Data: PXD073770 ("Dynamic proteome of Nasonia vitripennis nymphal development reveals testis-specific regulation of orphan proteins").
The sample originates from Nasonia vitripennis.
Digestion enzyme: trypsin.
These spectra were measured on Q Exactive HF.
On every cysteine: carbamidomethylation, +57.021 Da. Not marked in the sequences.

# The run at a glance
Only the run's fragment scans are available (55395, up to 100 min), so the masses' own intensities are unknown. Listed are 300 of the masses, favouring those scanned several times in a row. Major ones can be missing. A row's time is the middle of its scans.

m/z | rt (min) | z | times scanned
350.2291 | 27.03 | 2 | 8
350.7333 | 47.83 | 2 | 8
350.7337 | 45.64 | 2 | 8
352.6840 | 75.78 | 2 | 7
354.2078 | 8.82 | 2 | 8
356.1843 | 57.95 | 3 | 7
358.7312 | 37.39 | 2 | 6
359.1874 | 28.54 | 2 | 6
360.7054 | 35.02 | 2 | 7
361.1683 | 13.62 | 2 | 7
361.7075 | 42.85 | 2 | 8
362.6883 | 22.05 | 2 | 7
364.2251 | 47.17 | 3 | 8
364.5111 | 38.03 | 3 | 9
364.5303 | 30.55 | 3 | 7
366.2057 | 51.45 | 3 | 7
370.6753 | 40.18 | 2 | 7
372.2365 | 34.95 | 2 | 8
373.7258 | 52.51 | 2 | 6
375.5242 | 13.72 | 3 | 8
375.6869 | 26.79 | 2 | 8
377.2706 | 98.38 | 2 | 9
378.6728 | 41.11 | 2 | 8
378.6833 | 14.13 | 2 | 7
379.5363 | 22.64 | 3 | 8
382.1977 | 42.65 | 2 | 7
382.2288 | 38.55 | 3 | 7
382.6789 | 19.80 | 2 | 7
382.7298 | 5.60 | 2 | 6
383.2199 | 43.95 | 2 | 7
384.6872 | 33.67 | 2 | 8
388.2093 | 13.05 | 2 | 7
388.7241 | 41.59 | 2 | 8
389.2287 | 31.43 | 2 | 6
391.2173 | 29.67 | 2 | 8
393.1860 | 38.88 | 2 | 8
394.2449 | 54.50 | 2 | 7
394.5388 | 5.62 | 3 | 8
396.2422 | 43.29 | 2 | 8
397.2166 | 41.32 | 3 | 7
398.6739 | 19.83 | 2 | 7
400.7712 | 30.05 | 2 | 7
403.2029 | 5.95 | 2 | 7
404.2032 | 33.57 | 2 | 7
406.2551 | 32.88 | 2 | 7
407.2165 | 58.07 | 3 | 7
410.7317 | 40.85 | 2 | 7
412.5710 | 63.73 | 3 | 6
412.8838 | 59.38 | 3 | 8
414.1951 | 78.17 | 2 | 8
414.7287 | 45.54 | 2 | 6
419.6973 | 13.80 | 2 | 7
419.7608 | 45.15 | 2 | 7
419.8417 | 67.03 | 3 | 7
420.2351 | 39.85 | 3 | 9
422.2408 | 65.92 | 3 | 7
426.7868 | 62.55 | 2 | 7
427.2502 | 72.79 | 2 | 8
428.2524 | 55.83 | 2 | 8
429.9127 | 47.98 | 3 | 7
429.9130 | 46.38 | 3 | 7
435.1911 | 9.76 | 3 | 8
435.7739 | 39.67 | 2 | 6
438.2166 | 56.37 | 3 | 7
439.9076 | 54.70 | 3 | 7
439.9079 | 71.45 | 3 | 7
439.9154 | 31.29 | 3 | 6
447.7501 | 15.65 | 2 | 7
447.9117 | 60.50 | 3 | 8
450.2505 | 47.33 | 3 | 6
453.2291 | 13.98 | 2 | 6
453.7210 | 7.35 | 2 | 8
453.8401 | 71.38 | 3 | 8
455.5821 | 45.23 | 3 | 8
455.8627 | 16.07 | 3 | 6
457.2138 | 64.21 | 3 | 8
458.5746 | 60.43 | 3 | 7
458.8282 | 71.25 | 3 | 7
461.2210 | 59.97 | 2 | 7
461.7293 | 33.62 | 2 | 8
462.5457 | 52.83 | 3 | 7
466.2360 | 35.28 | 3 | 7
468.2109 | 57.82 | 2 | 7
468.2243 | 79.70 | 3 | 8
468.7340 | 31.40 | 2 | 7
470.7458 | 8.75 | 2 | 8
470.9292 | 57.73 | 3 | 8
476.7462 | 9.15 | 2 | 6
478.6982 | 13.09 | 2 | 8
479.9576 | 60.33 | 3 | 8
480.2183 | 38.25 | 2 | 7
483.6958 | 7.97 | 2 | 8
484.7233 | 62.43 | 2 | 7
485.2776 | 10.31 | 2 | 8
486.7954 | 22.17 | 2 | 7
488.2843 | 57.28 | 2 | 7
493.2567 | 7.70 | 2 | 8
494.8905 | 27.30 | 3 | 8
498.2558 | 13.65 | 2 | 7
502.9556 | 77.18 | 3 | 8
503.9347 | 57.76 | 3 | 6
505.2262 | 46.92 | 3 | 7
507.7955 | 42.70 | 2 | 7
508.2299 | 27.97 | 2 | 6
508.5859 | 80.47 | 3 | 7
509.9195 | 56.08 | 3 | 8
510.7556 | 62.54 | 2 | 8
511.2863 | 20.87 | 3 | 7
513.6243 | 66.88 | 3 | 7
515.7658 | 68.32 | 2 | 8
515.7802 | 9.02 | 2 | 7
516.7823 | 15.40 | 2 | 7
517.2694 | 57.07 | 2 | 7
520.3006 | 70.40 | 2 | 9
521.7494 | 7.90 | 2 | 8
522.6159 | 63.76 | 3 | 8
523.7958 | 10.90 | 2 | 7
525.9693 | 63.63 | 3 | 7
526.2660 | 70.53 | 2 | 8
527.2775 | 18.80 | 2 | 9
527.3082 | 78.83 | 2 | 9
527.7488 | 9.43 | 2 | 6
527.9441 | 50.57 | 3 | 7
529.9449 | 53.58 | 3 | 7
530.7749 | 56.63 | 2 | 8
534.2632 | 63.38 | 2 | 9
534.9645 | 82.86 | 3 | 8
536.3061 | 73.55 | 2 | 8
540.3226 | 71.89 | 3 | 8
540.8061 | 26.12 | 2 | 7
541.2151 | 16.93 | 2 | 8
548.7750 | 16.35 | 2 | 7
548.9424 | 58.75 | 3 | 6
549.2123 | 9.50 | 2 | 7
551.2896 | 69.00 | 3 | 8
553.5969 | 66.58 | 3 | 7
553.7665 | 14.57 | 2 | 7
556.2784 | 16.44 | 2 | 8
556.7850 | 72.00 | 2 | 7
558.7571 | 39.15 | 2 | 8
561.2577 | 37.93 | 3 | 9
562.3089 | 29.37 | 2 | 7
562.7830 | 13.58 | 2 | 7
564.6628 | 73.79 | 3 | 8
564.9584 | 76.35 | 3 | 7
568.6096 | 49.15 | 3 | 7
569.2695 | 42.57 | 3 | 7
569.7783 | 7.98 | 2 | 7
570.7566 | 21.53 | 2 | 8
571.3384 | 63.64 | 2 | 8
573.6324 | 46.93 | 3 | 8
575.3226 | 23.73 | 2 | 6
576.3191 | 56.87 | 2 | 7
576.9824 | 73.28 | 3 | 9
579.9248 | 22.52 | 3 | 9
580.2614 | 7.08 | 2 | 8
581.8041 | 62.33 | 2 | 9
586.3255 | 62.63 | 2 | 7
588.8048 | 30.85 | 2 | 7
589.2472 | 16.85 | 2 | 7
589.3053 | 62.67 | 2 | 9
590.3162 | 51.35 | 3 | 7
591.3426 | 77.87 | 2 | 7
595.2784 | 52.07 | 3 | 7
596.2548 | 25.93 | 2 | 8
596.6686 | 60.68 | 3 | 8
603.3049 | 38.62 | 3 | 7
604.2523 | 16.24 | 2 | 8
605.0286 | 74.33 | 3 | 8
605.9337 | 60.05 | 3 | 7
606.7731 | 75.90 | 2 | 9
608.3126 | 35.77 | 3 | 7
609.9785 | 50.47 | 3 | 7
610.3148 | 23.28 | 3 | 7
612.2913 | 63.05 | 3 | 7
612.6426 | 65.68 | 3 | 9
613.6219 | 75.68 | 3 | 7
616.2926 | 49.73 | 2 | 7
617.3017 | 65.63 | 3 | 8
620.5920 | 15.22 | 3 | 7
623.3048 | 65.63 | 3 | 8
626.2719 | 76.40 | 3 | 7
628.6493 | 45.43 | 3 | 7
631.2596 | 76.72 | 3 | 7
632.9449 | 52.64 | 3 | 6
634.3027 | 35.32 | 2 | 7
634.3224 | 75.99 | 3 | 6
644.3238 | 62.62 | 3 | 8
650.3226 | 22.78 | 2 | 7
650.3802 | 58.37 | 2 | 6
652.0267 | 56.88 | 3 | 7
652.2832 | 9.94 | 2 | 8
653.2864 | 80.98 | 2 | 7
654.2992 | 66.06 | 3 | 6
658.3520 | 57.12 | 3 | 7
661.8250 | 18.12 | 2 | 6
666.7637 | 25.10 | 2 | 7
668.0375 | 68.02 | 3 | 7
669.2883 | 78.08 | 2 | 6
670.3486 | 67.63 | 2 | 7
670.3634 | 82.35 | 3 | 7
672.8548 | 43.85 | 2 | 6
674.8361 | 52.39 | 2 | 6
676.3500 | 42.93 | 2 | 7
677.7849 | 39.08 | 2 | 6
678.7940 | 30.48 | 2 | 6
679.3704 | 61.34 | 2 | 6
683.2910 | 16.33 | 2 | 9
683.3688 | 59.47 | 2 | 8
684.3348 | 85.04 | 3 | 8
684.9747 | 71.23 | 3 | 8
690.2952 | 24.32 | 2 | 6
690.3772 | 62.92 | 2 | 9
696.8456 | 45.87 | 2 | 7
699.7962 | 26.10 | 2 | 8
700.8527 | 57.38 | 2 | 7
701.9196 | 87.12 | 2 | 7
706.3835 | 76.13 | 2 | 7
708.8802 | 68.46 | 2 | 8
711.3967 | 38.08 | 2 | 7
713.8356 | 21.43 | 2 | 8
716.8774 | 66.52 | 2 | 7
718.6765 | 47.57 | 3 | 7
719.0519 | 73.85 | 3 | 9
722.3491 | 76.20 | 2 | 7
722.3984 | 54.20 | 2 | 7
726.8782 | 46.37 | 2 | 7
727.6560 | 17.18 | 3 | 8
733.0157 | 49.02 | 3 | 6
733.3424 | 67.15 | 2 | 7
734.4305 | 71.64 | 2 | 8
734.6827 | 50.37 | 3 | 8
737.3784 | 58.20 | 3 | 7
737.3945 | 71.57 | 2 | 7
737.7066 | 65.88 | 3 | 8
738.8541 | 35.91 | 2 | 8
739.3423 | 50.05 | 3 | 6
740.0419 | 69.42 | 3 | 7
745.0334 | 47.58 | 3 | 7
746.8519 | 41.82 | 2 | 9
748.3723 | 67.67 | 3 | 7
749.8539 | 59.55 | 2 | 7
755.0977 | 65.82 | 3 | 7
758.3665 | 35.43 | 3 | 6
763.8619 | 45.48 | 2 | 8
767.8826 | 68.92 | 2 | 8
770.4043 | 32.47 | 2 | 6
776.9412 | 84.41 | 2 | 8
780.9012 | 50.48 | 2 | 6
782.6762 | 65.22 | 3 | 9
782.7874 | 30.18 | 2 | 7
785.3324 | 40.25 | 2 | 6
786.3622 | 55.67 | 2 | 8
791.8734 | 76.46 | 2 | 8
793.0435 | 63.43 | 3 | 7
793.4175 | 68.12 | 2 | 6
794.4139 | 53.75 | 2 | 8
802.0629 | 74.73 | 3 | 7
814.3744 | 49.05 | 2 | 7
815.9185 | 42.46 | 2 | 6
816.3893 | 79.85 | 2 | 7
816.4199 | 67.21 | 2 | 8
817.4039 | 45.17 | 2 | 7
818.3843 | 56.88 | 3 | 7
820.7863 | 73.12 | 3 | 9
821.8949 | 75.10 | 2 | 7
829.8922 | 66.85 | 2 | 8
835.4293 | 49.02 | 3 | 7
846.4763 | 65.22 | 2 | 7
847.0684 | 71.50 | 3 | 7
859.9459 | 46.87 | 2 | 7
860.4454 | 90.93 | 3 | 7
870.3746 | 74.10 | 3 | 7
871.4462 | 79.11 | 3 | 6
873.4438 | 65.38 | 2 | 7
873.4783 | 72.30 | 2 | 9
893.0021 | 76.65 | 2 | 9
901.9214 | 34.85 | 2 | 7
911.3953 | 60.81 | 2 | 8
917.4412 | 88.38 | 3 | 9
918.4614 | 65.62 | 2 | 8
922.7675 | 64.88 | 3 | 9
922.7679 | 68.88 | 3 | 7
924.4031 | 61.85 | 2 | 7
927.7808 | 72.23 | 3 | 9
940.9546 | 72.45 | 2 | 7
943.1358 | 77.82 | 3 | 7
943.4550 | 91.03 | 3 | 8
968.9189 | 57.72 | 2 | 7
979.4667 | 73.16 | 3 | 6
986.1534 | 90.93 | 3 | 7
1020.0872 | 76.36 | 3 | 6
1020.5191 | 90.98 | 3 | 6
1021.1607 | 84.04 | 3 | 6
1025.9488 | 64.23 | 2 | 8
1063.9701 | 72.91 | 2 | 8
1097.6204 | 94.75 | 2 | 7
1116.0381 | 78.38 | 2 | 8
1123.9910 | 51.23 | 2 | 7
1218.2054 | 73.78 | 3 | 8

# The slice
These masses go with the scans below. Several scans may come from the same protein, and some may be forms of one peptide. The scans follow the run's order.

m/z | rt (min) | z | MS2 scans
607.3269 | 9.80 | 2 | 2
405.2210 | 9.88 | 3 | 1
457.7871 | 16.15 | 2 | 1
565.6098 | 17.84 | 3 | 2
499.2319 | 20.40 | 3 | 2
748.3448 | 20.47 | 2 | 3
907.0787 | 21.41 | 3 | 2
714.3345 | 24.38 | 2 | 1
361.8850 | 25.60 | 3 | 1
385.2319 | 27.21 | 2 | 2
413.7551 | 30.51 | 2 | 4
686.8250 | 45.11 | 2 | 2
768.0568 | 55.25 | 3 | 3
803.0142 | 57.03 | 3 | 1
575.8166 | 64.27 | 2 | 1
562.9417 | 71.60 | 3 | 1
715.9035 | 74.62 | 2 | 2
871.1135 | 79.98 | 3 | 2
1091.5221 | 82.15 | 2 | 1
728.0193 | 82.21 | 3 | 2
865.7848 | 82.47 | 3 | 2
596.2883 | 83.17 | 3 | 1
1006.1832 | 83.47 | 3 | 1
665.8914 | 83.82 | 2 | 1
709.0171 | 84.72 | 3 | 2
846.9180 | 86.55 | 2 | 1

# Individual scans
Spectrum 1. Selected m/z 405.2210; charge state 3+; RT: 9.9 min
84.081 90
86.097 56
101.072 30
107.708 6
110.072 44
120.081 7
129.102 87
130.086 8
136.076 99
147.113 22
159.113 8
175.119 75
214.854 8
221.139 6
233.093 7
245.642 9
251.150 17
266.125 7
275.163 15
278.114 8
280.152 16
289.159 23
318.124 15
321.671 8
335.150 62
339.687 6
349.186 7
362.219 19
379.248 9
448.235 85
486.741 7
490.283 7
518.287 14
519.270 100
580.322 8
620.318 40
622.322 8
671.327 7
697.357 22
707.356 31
Possible sequences:
#1 KIHQSTAICR	0.99
Fragment annotation:
175.119 → y1
335.150 → y2
448.235 → y3
519.270 → y4
620.318 → y5
707.356 → y6
486.741 → y8++
379.248 → b3
318.124 → y2-NH3
362.219 → b3-NH3
490.283 → b4-NH3
245.642 → b4-NH3++
289.159 → b5-NH3++
339.687 → b6-NH3++
251.150 → IH internal
266.125 → HQ internal
84.081 → K-NH3 immonium
86.097 → L/I immonium
101.072 → Q immonium
110.072 → H immonium

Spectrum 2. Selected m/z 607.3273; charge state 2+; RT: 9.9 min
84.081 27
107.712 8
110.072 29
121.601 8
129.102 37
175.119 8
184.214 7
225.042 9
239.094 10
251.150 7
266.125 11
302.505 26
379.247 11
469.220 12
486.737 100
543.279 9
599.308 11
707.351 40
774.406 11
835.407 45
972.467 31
The same neutral mass as scan 1, in a different charge state and at about the same time. The peaks in common include scan 1's b3, y1, y6 and y8++.
Possible sequences:
#1 KIHQSTAICR	0.99
Fragment annotation:
175.119 → y1
707.351 → y6
835.407 → y7
972.467 → y8
486.737 → y8++
543.279 → y9++
379.247 → b3
251.150 → IH internal
266.125 → HQ internal
84.081 → K-NH3 immonium
110.072 → H immonium

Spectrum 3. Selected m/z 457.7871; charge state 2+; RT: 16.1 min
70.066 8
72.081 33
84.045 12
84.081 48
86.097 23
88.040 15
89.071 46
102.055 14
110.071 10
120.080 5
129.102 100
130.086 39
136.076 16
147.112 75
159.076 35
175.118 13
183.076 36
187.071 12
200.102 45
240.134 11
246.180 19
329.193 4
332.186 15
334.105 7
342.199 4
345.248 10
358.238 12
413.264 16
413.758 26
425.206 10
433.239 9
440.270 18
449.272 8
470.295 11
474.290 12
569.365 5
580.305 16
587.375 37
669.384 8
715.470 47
Possible sequences:
#1 AQKLEVVK	0.99
Fragment annotation:
147.112 → y1
246.180 → y2
345.248 → y3
474.290 → y4
587.375 → y5
715.470 → y6
358.238 → y6++
200.102 → b2
669.384 → b6
129.102 → y1-H2O
130.086 → y1-NH3
569.365 → y5-H2O
413.264 → y7-H2O++
413.758 → y7-NH3++
183.076 → b2-NH3
449.272 → prec-NH3++
342.199 → LEV internal
470.295 → KLEV internal
72.081 → V immonium
84.045 → E-H2O immonium
84.081 → K-NH3 immonium
86.097 → L/I immonium
102.055 → E immonium

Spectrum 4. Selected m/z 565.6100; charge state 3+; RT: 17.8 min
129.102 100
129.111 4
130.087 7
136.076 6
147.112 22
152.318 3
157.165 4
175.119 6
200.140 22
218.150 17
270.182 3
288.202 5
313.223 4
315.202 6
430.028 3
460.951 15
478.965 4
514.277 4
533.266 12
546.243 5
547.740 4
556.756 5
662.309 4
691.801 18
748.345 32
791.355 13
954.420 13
Possible sequences:
#1 AKLGAYHYENQSDAK	0.99
Fragment annotation:
147.112 → y1
218.150 → y2
662.309 → y6
791.355 → y7
954.420 → y8
546.243 → y9++
691.801 → y12++
748.345 → y13++
200.140 → b2
313.223 → b3
129.102 → y1-H2O
130.087 → y1-NH3
136.076 → Y immonium

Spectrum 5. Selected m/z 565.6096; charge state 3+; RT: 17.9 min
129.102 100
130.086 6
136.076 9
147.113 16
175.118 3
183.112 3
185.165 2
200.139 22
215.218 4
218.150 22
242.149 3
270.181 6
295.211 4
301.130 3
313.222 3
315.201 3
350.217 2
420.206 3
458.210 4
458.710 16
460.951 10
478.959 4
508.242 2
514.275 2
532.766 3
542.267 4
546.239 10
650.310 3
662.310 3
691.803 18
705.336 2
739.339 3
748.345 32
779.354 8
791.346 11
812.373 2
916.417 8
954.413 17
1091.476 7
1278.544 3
Same precursor as scan 4 and at about the same time. Shared peaks include scan 4's y1, y2, y6, y7, y8, y9++, y12++ and y13++.
Possible sequences:
#1 AKLGAYHYENQSDAK	0.99
Fragment annotation:
147.113 → y1
218.150 → y2
420.206 → y4
662.310 → y6
791.346 → y7
954.413 → y8
1091.476 → y9
546.239 → y9++
691.803 → y12++
748.345 → y13++
200.139 → b2
313.222 → b3
739.339 → b13++
129.102 → y1-H2O
130.086 → y1-NH3
183.112 → b2-NH3
295.211 → b3-H2O
242.149 → LGA internal
301.130 → YH internal
136.076 → Y immonium

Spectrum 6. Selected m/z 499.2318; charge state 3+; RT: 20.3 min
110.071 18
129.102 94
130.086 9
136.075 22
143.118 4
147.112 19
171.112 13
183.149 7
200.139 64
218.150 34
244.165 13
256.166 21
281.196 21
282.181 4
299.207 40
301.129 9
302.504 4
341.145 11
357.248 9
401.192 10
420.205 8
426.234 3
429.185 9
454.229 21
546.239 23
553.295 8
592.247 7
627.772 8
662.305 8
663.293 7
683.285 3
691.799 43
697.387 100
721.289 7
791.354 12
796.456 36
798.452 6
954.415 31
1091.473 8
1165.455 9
Compared with scan 5, this peptide measures about 199.13 Da lighter. Shared peaks include that scan's y2, y4, y6, y7, y8, y9, y9++ and y12++.
Possible sequences:
#1 LGAYHYENQSDAK	0.99
Fragment annotation:
147.112 → y1
218.150 → y2
420.205 → y4
662.305 → y6
791.354 → y7
954.415 → y8
1091.473 → y9
546.239 → y9++
627.772 → y10++
663.293 → y11++
691.799 → y12++
171.112 → b2
129.102 → y1-H2O
130.086 → y1-NH3
683.285 → y12-NH3++
143.118 → a2
429.185 → GAYH internal
110.071 → H immonium
136.075 → Y immonium
Likely also present: AKVPQDLPK/2 at m/z 498.30, with b2 200.139, y2 244.165, b3 299.207, y3 357.248, y6 697.387, y7 796.456

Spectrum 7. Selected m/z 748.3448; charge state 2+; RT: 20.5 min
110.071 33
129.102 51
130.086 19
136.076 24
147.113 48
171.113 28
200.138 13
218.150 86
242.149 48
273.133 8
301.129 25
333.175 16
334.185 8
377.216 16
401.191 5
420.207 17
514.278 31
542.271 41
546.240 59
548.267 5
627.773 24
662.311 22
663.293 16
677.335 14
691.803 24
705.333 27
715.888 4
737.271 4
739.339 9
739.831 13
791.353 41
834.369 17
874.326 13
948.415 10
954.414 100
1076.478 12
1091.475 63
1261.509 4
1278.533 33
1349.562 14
The same neutral mass as scan 6, at another charge and at about the same time. The peaks in common include that scan's y6, y7, y8, y9, y9++, y10++, y11++ and y12++.
Possible sequences:
#1 LGAYHYENQSDAK	0.99
Fragment annotation:
147.113 → y1
218.150 → y2
333.175 → y3
420.207 → y4
548.267 → y5
662.311 → y6
791.353 → y7
954.414 → y8
1091.475 → y9
546.240 → y9++
627.773 → y10++
663.293 → y11++
691.803 → y12++
171.113 → b2
242.149 → b3
542.271 → b5
705.333 → b6
834.369 → b7
948.415 → b8
1076.478 → b9
1278.533 → b11
1349.562 → b12
129.102 → y1-H2O
130.086 → y1-NH3
200.138 → y2-H2O
1261.509 → b11-NH3
514.278 → a5
677.335 → a6
739.339 → prec-H2O++
739.831 → prec-NH3++
273.133 → YH-CO internal
301.129 → YH internal
110.071 → H immonium
136.076 → Y immonium

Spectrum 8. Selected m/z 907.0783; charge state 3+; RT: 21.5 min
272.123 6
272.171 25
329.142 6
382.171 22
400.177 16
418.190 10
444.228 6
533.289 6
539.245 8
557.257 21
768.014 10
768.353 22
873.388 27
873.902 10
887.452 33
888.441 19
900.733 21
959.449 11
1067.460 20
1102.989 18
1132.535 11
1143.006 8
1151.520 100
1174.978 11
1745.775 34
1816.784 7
Possible sequences:
#1 TSTGAPASETAPASENDSSAPAADEKKE	0.90
Fragment annotation:
533.289 → y4
887.452 → y8
444.228 → y8++
1132.535 → y11
1745.775 → y17
873.388 → y17++
1816.784 → y18
959.449 → y19++
1067.460 → y21++
1102.989 → y22++
1151.520 → y23++
418.190 → b5
1143.006 → y23-NH3++
272.123 → b3-H2O
329.142 → b4-H2O
400.177 → b5-H2O
557.257 → PASETA internal

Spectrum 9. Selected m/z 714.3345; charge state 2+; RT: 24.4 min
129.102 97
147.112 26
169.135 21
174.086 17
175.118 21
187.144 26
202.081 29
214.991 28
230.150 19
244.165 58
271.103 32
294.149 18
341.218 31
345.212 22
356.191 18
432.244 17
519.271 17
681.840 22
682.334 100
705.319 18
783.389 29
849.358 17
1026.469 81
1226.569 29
Possible sequences:
#1 NSSINETYSSPTK	0.99
Fragment annotation:
147.112 → y1
345.212 → y3
432.244 → y4
519.271 → y5
682.334 → y6
783.389 → y7
1026.469 → y9
1226.569 → y11
202.081 → b2
129.102 → y1-H2O
230.150 → y2-H2O
271.103 → b3-H2O
174.086 → a2
705.319 → prec-H2O++

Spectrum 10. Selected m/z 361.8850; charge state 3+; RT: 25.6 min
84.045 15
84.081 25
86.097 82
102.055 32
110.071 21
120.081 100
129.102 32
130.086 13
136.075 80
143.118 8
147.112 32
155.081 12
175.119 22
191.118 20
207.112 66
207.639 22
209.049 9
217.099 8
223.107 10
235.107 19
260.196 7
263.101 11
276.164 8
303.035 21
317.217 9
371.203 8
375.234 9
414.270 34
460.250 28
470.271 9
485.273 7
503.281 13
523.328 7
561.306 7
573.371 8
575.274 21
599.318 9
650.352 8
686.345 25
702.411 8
Possible sequences:
#1 EKVLAEPGIK	0.90
Fragment annotation:
147.112 → y1
260.196 → y2
317.217 → y3
414.270 → y4
207.639 → y4++
129.102 → y1-H2O
130.086 → y1-NH3
102.055 → a1
84.045 → E-H2O immonium
84.081 → K-NH3 immonium
86.097 → L/I immonium

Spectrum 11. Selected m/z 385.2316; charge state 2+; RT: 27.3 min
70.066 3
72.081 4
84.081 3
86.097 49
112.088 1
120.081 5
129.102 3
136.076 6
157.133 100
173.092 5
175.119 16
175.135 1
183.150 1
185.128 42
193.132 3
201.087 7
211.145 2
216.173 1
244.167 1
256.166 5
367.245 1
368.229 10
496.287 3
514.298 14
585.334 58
Possible sequences:
#1 ALAEPIR	0.70
#2 LAAEPLR	0.15
Fragment annotation (best match):
175.119 → y1
514.298 → y4
585.334 → y5
185.128 → b2
256.166 → b3
367.245 → y3-H2O
368.229 → y3-NH3
496.287 → y4-H2O
157.133 → a2
173.092 → AE-CO internal
183.150 → PI-CO internal
201.087 → AE internal
211.145 → PI internal
70.066 → P immonium
86.097 → L/I immonium
112.088 → R-NH3 immonium

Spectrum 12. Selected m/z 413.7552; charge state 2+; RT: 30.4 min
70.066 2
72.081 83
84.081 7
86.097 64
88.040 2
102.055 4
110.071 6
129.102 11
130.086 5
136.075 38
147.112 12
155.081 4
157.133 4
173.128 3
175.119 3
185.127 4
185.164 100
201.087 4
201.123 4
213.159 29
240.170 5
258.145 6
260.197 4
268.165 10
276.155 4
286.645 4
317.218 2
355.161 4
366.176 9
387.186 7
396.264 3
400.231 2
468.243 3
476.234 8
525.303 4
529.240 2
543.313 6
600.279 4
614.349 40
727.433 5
Compared with scan 10, the neutral mass is about 257.14 Da lighter. The peaks in common include that scan's y1, y2 and y3.
Possible sequences:
#1 VLAEPGIK	0.99
Fragment annotation:
147.112 → y1
260.197 → y2
317.218 → y3
543.313 → y5
614.349 → y6
727.433 → y7
213.159 → b2
129.102 → y1-H2O
130.086 → y1-NH3
525.303 → y5-H2O
185.164 → a2
155.081 → PG internal
157.133 → LA-CO internal
185.127 → LA internal
201.087 → AE internal
268.165 → PGI internal
355.161 → AEPG internal
70.066 → P immonium
72.081 → V immonium
84.081 → K-NH3 immonium
86.097 → L/I immonium
102.055 → E immonium

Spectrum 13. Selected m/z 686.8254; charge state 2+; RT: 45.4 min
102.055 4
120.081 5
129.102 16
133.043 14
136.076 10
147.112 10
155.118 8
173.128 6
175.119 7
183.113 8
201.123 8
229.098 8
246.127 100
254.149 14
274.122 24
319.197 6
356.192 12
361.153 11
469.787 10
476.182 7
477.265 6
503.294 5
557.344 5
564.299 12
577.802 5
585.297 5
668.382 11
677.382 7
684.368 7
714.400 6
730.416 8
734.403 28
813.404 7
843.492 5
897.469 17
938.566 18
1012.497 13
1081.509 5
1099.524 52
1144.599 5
Possible sequences:
#1 CLSDYGLSSATAK	0.99
Fragment annotation:
147.112 → y1
319.197 → y3
477.265 → y5
564.299 → y6
677.382 → y7
734.403 → y8
897.469 → y9
1012.497 → y10
1099.524 → y11
274.122 → b2
361.153 → b3
476.182 → b4
129.102 → y1-H2O
201.123 → y2-NH3
1081.509 → y11-H2O
133.043 → a1
246.127 → a2
136.076 → Y immonium
Likely also present: KNDINVEVDADLNLNNKK/3 at m/z 686.03, with y4 503.294, b5 585.297, b6 684.368, y6 730.416, b7 813.404, y10 1144.599

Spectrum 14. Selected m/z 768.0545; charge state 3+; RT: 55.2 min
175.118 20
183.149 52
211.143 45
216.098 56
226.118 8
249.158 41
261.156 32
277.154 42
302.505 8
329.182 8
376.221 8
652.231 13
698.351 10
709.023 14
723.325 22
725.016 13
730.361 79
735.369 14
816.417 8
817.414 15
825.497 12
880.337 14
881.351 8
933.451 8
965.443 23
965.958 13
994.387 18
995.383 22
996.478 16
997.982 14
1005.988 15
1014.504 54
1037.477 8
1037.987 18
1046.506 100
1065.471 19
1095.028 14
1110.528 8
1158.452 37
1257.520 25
Possible sequences:
#1 IPPGNQQLFNKDNLLM(ox)SDNK	0.90
Fragment annotation:
261.156 → y2
723.325 → y6
1065.471 → y9
997.982 → y17++
1046.506 → y18++
1095.028 → y19++
730.361 → y19+++
211.143 → b2
735.369 → b7
933.451 → y8-NH3
1014.504 → y18-CH4SO++
1037.987 → y18-NH3++
183.149 → a2

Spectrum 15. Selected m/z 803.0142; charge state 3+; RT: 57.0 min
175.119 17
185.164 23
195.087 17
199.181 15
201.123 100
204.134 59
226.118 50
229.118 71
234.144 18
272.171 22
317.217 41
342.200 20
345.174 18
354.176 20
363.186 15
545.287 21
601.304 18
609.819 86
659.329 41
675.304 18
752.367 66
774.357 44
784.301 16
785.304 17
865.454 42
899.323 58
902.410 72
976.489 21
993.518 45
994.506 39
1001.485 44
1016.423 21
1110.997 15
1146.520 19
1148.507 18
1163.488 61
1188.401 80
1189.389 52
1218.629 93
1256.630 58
Possible sequences: no peptide assigned
Some peaks fit a peptide that may have been co-isolated: VDLQM(ox)VQDNPLCR/2 at m/z 802.38, with y1 175.119, y4 545.287, y5 659.329, y6 774.357, y7 902.410, y8 1001.485

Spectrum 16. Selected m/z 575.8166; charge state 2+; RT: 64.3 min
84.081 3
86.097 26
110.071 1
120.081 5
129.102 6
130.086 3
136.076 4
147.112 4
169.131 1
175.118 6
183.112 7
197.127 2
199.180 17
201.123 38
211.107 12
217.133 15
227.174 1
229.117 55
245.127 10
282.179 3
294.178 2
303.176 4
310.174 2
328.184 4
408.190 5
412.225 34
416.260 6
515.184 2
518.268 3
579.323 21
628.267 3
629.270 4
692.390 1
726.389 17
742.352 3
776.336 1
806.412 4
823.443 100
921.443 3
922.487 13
Possible sequences:
#1 EVVPFYIQR	0.99
Fragment annotation:
175.118 → y1
303.176 → y2
416.260 → y3
579.323 → y4
726.389 → y5
823.443 → y6
412.225 → y6++
229.117 → b2
328.184 → b3
806.412 → y6-NH3
211.107 → b2-H2O
310.174 → b3-H2O
201.123 → a2
169.131 → VP-CO internal
197.127 → VP internal
217.133 → PF-CO internal
245.127 → PF internal
408.190 → PFY internal
86.097 → L/I immonium
120.081 → F immonium
136.076 → Y immonium

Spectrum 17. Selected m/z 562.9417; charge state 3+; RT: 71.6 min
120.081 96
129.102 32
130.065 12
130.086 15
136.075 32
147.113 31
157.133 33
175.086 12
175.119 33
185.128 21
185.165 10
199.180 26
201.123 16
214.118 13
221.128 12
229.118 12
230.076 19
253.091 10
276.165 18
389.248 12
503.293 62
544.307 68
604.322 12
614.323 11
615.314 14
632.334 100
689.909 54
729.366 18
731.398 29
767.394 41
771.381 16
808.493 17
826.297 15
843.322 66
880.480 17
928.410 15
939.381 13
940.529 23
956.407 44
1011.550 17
Possible sequences:
#1 DNVDHFDIVENLTR	0.99
Fragment annotation:
175.119 → y1
276.165 → y2
389.248 → y3
503.293 → y4
632.334 → y5
731.398 → y6
729.366 → y12++
230.076 → b2
843.322 → b7
956.407 → b8
614.323 → y5-H2O
615.314 → y5-NH3
826.297 → b7-NH3
939.381 → b8-NH3
928.410 → a8
201.123 → DI-CO internal
214.118 → NV internal
229.118 → DI internal
253.091 → DH internal
120.081 → F immonium

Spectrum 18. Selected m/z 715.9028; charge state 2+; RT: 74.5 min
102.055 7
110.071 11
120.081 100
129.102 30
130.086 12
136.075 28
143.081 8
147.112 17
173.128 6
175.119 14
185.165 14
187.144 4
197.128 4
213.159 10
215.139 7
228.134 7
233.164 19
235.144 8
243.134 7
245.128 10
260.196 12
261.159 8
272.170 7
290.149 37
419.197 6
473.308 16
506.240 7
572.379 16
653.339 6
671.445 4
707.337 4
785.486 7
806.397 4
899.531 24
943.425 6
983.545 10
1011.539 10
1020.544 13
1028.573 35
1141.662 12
Possible sequences:
#1 AAFLENNVVNVLK	0.99
Fragment annotation:
147.112 → y1
260.196 → y2
473.308 → y4
572.379 → y5
671.445 → y6
785.486 → y7
899.531 → y8
1028.573 → y9
1141.662 → y10
143.081 → b2
290.149 → b3
129.102 → y1-H2O
130.086 → y1-NH3
1011.539 → y9-NH3
185.165 → VL-CO internal
213.159 → VL internal
215.139 → LE-CO internal
233.164 → FL-CO internal
243.134 → LE internal
261.159 → FL internal
102.055 → E immonium
120.081 → F immonium

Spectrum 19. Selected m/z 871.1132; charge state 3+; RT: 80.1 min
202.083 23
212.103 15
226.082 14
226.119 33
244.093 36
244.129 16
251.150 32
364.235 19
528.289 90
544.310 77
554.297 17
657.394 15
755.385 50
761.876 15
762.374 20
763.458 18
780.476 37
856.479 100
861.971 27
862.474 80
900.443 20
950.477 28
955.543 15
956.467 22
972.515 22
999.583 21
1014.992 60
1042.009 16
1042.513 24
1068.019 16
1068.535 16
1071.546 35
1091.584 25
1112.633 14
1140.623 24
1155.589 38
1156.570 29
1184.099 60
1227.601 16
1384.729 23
Possible sequences:
#1 ENWPNIKPTM(ox)PFGQVPVLEVDGK	0.90
#2 DKGPAIETYIGFIENYRDPAGQR selected as M+1	0.05
Fragment annotation (best match):
856.479 → y8
955.543 → y9
1140.623 → y11
1384.729 → y13
1091.584 → y20++
244.093 → b2
1227.601 → b10
226.082 → b2-H2O

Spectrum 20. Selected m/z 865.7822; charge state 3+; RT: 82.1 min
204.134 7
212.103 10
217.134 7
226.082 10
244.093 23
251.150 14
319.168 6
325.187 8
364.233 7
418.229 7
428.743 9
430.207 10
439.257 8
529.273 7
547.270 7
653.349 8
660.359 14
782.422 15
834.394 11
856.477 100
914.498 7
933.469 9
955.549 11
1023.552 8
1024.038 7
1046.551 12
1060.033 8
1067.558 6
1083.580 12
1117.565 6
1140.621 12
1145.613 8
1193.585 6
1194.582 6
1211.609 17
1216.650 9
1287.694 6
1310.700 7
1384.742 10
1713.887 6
Against scan 19, the neutral mass is about 15.99 Da lighter. Recurring here: that scan's b2, y8, y9, y11 and y13. Moved by the same mass, divided by the ion's charge: scan 19's y20++ to 1083.580.
Possible sequences:
#1 ENWPNIKPTMPFGQVPVLEVDGK	0.99
Fragment annotation:
204.134 → y2
418.229 → y4
547.270 → y5
660.359 → y6
856.477 → y8
428.743 → y8++
955.549 → y9
1140.621 → y11
1287.694 → y12
1384.742 → y13
1713.887 → y16
1083.580 → y20++
244.093 → b2
226.082 → b2-H2O
1193.585 → b10-H2O
212.103 → PN internal
325.187 → PNI internal
430.207 → PFGQ internal
439.257 → PVLE internal
529.273 → PFGQV internal
653.349 → PVLEVD internal
1194.582 → b10-H2O isotope

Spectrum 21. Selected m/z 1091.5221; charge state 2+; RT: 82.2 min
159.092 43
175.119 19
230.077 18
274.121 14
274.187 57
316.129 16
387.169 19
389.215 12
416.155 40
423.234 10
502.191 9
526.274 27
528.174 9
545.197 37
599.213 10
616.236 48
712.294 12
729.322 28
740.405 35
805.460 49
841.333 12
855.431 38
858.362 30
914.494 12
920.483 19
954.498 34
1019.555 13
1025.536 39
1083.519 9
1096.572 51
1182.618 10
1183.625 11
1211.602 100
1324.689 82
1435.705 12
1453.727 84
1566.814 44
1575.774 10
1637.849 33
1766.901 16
Possible sequences:
#1 NDWEALEIDAAVDTIHDVR	0.99
Fragment annotation:
175.119 → y1
274.187 → y2
389.215 → y3
526.274 → y4
740.405 → y6
855.431 → y7
954.498 → y8
1025.536 → y9
1096.572 → y10
1211.602 → y11
1324.689 → y12
1453.727 → y13
1566.814 → y14
1637.849 → y15
1766.901 → y16
230.077 → b2
416.155 → b3
545.197 → b4
616.236 → b5
729.322 → b6
858.362 → b7
1435.705 → y13-H2O
528.174 → b4-NH3
599.213 → b5-NH3
712.294 → b6-NH3
841.333 → b7-NH3
316.129 → WE internal
387.169 → WEA internal
502.191 → DWEA internal
159.092 → W immonium

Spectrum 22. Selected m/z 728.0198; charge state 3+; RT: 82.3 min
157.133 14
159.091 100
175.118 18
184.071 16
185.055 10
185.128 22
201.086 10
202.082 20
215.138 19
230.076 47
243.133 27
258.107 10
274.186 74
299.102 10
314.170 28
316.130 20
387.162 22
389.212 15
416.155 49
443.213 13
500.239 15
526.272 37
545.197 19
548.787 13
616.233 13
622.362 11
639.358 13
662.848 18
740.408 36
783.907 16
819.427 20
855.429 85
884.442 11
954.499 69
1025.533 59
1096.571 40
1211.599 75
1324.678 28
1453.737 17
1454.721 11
The same neutral mass as scan 21, in a different charge state and at about the same time. Recurring here: scan 21's y4, y6, y7, y8, y9, y10, y11 and y12.
Possible sequences:
#1 NDWEALEIDAAVDTIHDVR	0.99
Fragment annotation:
175.118 → y1
274.186 → y2
389.212 → y3
526.272 → y4
639.358 → y5
740.408 → y6
855.429 → y7
954.499 → y8
1025.533 → y9
1096.571 → y10
548.787 → y10++
1211.599 → y11
1324.678 → y12
662.848 → y12++
783.907 → y14++
819.427 → y15++
230.076 → b2
416.155 → b3
545.197 → b4
616.233 → b5
202.082 → a2
157.133 → AL-CO internal
185.128 → AL internal
201.086 → EA internal
215.138 → TI internal
243.133 → LE internal
258.107 → DAA internal
314.170 → EAL internal
316.130 → WE internal
387.162 → WEA internal
443.213 → EALE internal
159.091 → W immonium

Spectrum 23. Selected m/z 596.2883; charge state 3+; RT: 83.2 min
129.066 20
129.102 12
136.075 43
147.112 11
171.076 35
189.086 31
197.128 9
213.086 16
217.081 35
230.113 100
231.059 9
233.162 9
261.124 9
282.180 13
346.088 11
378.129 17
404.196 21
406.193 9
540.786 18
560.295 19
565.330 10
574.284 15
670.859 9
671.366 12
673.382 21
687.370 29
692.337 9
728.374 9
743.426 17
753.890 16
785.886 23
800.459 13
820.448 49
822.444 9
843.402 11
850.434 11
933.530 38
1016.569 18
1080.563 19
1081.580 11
Possible sequences:
#1 TDDDFLM(ox)IFLRPCK	0.99
Fragment annotation:
147.112 → y1
404.196 → y3
560.295 → y4
673.382 → y5
820.448 → y6
933.530 → y7
1080.563 → y8
540.786 → y8++
670.859 → y10++
728.374 → y11++
785.886 → y12++
843.402 → y13++
217.081 → b2
692.337 → b11++
129.102 → y1-H2O
1016.569 → y8-CH4SO
753.890 → y12-CH4SO++
189.086 → a2
231.059 → DD internal
261.124 → LM(ox) internal
346.088 → DDD internal
378.129 → DDF internal
671.366 → y10++ isotope

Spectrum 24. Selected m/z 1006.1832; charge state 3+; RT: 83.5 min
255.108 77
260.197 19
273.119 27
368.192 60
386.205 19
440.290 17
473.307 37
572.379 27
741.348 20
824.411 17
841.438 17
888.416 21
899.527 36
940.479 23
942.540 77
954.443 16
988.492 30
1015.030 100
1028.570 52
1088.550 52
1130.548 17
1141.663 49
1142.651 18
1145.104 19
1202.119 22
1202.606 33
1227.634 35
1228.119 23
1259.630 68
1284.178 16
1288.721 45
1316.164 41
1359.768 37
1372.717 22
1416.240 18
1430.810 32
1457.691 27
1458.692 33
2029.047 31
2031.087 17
Against scan 18, the neutral mass is about 1585.74 Da heavier. Recurring here: that scan's y2, y4, y5, y8, y9 and y10.
Possible sequences:
#1 NASLLDNLM(ox)PEDEKAAFLENNVVNVLK	0.99
Fragment annotation:
260.197 → y2
473.307 → y4
572.379 → y5
899.527 → y8
1028.570 → y9
1141.663 → y10
1288.721 → y11
1359.768 → y12
1430.810 → y13
2029.047 → y18
1015.030 → y18++
1088.550 → y19++
1145.104 → y20++
1202.119 → y21++
1259.630 → y22++
1316.164 → y23++
1372.717 → y24++
1416.240 → y25++
273.119 → b3
386.205 → b4
841.438 → b8
988.492 → b9
1227.634 → y22-CH4SO++
1284.178 → y23-CH4SO++
255.108 → b3-H2O
368.192 → b4-H2O
824.411 → b8-NH3

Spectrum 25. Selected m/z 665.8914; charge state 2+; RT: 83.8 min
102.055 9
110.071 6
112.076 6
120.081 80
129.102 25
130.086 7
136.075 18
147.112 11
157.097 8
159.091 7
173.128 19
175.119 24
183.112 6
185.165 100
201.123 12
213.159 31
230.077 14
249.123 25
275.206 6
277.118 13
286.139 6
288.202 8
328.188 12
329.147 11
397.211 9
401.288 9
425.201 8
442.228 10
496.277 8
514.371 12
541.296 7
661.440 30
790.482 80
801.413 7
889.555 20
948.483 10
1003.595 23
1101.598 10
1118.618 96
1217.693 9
Possible sequences:
#1 LVDNVEFLLLR	0.99
Fragment annotation:
175.119 → y1
288.202 → y2
401.288 → y3
514.371 → y4
661.440 → y5
790.482 → y6
889.555 → y7
1003.595 → y8
1118.618 → y9
1217.693 → y10
213.159 → b2
328.188 → b3
442.228 → b4
541.296 → b5
1101.598 → y9-NH3
425.201 → b4-NH3
185.165 → a2
230.077 → DN internal
249.123 → EF-CO internal
277.118 → EF internal
329.147 → VDN internal
102.055 → E immonium
120.081 → F immonium

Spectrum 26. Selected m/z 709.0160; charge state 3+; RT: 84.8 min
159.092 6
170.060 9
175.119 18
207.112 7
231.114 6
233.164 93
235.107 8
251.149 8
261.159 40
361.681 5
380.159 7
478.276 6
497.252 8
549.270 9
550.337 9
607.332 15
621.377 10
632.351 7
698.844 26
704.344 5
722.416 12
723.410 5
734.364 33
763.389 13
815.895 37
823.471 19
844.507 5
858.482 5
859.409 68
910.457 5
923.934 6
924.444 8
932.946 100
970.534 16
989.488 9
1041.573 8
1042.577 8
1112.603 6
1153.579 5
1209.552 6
Possible sequences:
#1 FLFSYAGIEFIDDRFER	0.99
Fragment annotation:
175.119 → y1
607.332 → y4
361.681 → y5++
549.270 → y8++
698.844 → y11++
734.364 → y12++
815.895 → y13++
859.409 → y14++
932.946 → y15++
989.488 → y16++
261.159 → b2
704.344 → y5-H2O
1209.552 → y9-NH3
923.934 → y15-H2O++
233.164 → a2
207.112 → FS-CO internal
235.107 → FS internal
Likely also present: IHINPGMFTAAFTTAVIYR/3 at m/z 708.37, with b2 251.149, b4 478.276, y4 550.337, b6 632.351, y6 722.416, b7 763.389, y7 823.471, b8 910.457, y8 970.534, y9 1041.573, y10 1112.603, b11 1153.579

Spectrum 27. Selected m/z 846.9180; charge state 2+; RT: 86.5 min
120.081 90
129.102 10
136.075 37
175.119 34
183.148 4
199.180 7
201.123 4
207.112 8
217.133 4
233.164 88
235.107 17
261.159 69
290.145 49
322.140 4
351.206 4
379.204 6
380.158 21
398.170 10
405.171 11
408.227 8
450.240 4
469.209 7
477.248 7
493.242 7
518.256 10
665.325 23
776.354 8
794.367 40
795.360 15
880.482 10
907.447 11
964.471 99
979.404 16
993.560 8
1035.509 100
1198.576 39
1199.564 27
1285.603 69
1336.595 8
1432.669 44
Possible sequences:
#1 FLFSYAGIEFIDDR	0.99
Fragment annotation:
175.119 → y1
290.145 → y2
405.171 → y3
518.256 → y4
665.325 → y5
794.367 → y6
907.447 → y7
964.471 → y8
1035.509 → y9
1198.576 → y10
1285.603 → y11
1432.669 → y12
261.159 → b2
408.227 → b3
776.354 → y6-H2O
477.248 → b4-H2O
233.164 → a2
207.112 → FS-CO internal
235.107 → FS internal
322.140 → SYA internal
380.158 → FSY-H2O internal
398.170 → FSY internal
469.209 → FSYA internal
120.081 → F immonium
136.075 → Y immonium

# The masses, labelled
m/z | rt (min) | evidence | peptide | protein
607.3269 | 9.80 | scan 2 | KIHQSTAICR | glutathione transferase (A0A7M6US12)
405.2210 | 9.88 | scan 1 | KIHQSTAICR | glutathione transferase (A0A7M6US12)
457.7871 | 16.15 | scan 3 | AQKLEVVK | glutathione transferase (A0A7M6US12)
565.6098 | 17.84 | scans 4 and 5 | AKLGAYHYENQSDAK | glutathione transferase (A0A7M6US12)
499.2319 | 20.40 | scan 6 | LGAYHYENQSDAK | glutathione transferase (A0A7M6US12)
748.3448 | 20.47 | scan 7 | LGAYHYENQSDAK | glutathione transferase (A0A7M6US12)
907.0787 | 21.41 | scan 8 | TSTGAPASETAPASENDSSAPAADEKKE | Uncharacterized protein (A0A7M7G319)
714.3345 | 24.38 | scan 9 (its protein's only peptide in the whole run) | NSSINETYSSPTK | Uncharacterized protein (A0A7M7H619) (rests on one peptide)
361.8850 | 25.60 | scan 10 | EKVLAEPGIK | glutathione transferase (A0A7M6US12)
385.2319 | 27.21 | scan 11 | ALAEPIR (uncertain) | glutathione transferase (A0A7M6US12), if the peptide is right
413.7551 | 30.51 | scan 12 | VLAEPGIK | glutathione transferase (A0A7M6US12)
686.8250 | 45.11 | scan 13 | CLSDYGLSSATAK | Elongin-B (A0A7M7G4Q0)
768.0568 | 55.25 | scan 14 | IPPGNQQLFNKDNLLM(ox)SDNK | Elongin-B (A0A7M7G4Q0)
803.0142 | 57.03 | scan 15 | unknown | -
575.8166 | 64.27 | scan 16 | EVVPFYIQR | glutathione transferase (A0A7M6US12)
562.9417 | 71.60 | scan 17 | DNVDHFDIVENLTR | Alpha/beta hydrolase fold-3 domain-containing protein (A0A7M7GFA3)
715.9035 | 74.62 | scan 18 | AAFLENNVVNVLK | CRAL-TRIO domain-containing protein (A0A7M7QIM4)
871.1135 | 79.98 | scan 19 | ENWPNIKPTM(ox)PFGQVPVLEVDGK | glutathione transferase (A0A7M6US12)
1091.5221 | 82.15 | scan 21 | NDWEALEIDAAVDTIHDVR | glutathione transferase (A0A7M6US12)
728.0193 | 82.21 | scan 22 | NDWEALEIDAAVDTIHDVR | glutathione transferase (A0A7M6US12)
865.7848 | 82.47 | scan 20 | ENWPNIKPTMPFGQVPVLEVDGK | glutathione transferase (A0A7M6US12)
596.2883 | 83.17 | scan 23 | TDDDFLM(ox)IFLRPCK | CRAL-TRIO domain-containing protein (A0A7M7QIM4)
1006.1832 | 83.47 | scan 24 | NASLLDNLM(ox)PEDEKAAFLENNVVNVLK | CRAL-TRIO domain-containing protein (A0A7M7QIM4)
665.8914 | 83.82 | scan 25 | LVDNVEFLLLR | Alpha/beta hydrolase fold-3 domain-containing protein (A0A7M7GFA3)
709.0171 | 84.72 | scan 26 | FLFSYAGIEFIDDRFER | glutathione transferase (A0A7M6US12)
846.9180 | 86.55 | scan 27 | FLFSYAGIEFIDDR | glutathione transferase (A0A7M6US12)

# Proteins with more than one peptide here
- Scans 1, 2, 3, 4, 5, 6, 7, 10, 12, 16, 19, 20, 21, 22, 26 and 27: 11 peptides of glutathione transferase (100115049, A0A7M6US12). These scans cover residues 20-69, 81-131 and 182-191 of its 202 residues. Scan 11 may belong here too.
- Scans 13 and 14: 2 peptides of Elongin-B (A0A7M7G4Q0). These scans cover residues 37-69 of its 117 residues.
- Scans 17 and 25: 2 peptides of Alpha/beta hydrolase fold-3 domain-containing protein (A0A7M7GFA3). These scans cover residues 260-284 of its 301 residues.
- Scans 18, 23 and 24: 3 peptides of CRAL-TRIO domain-containing protein (A0A7M7QIM4). These scans cover residues 51-64 and 84-110 of its 288 residues.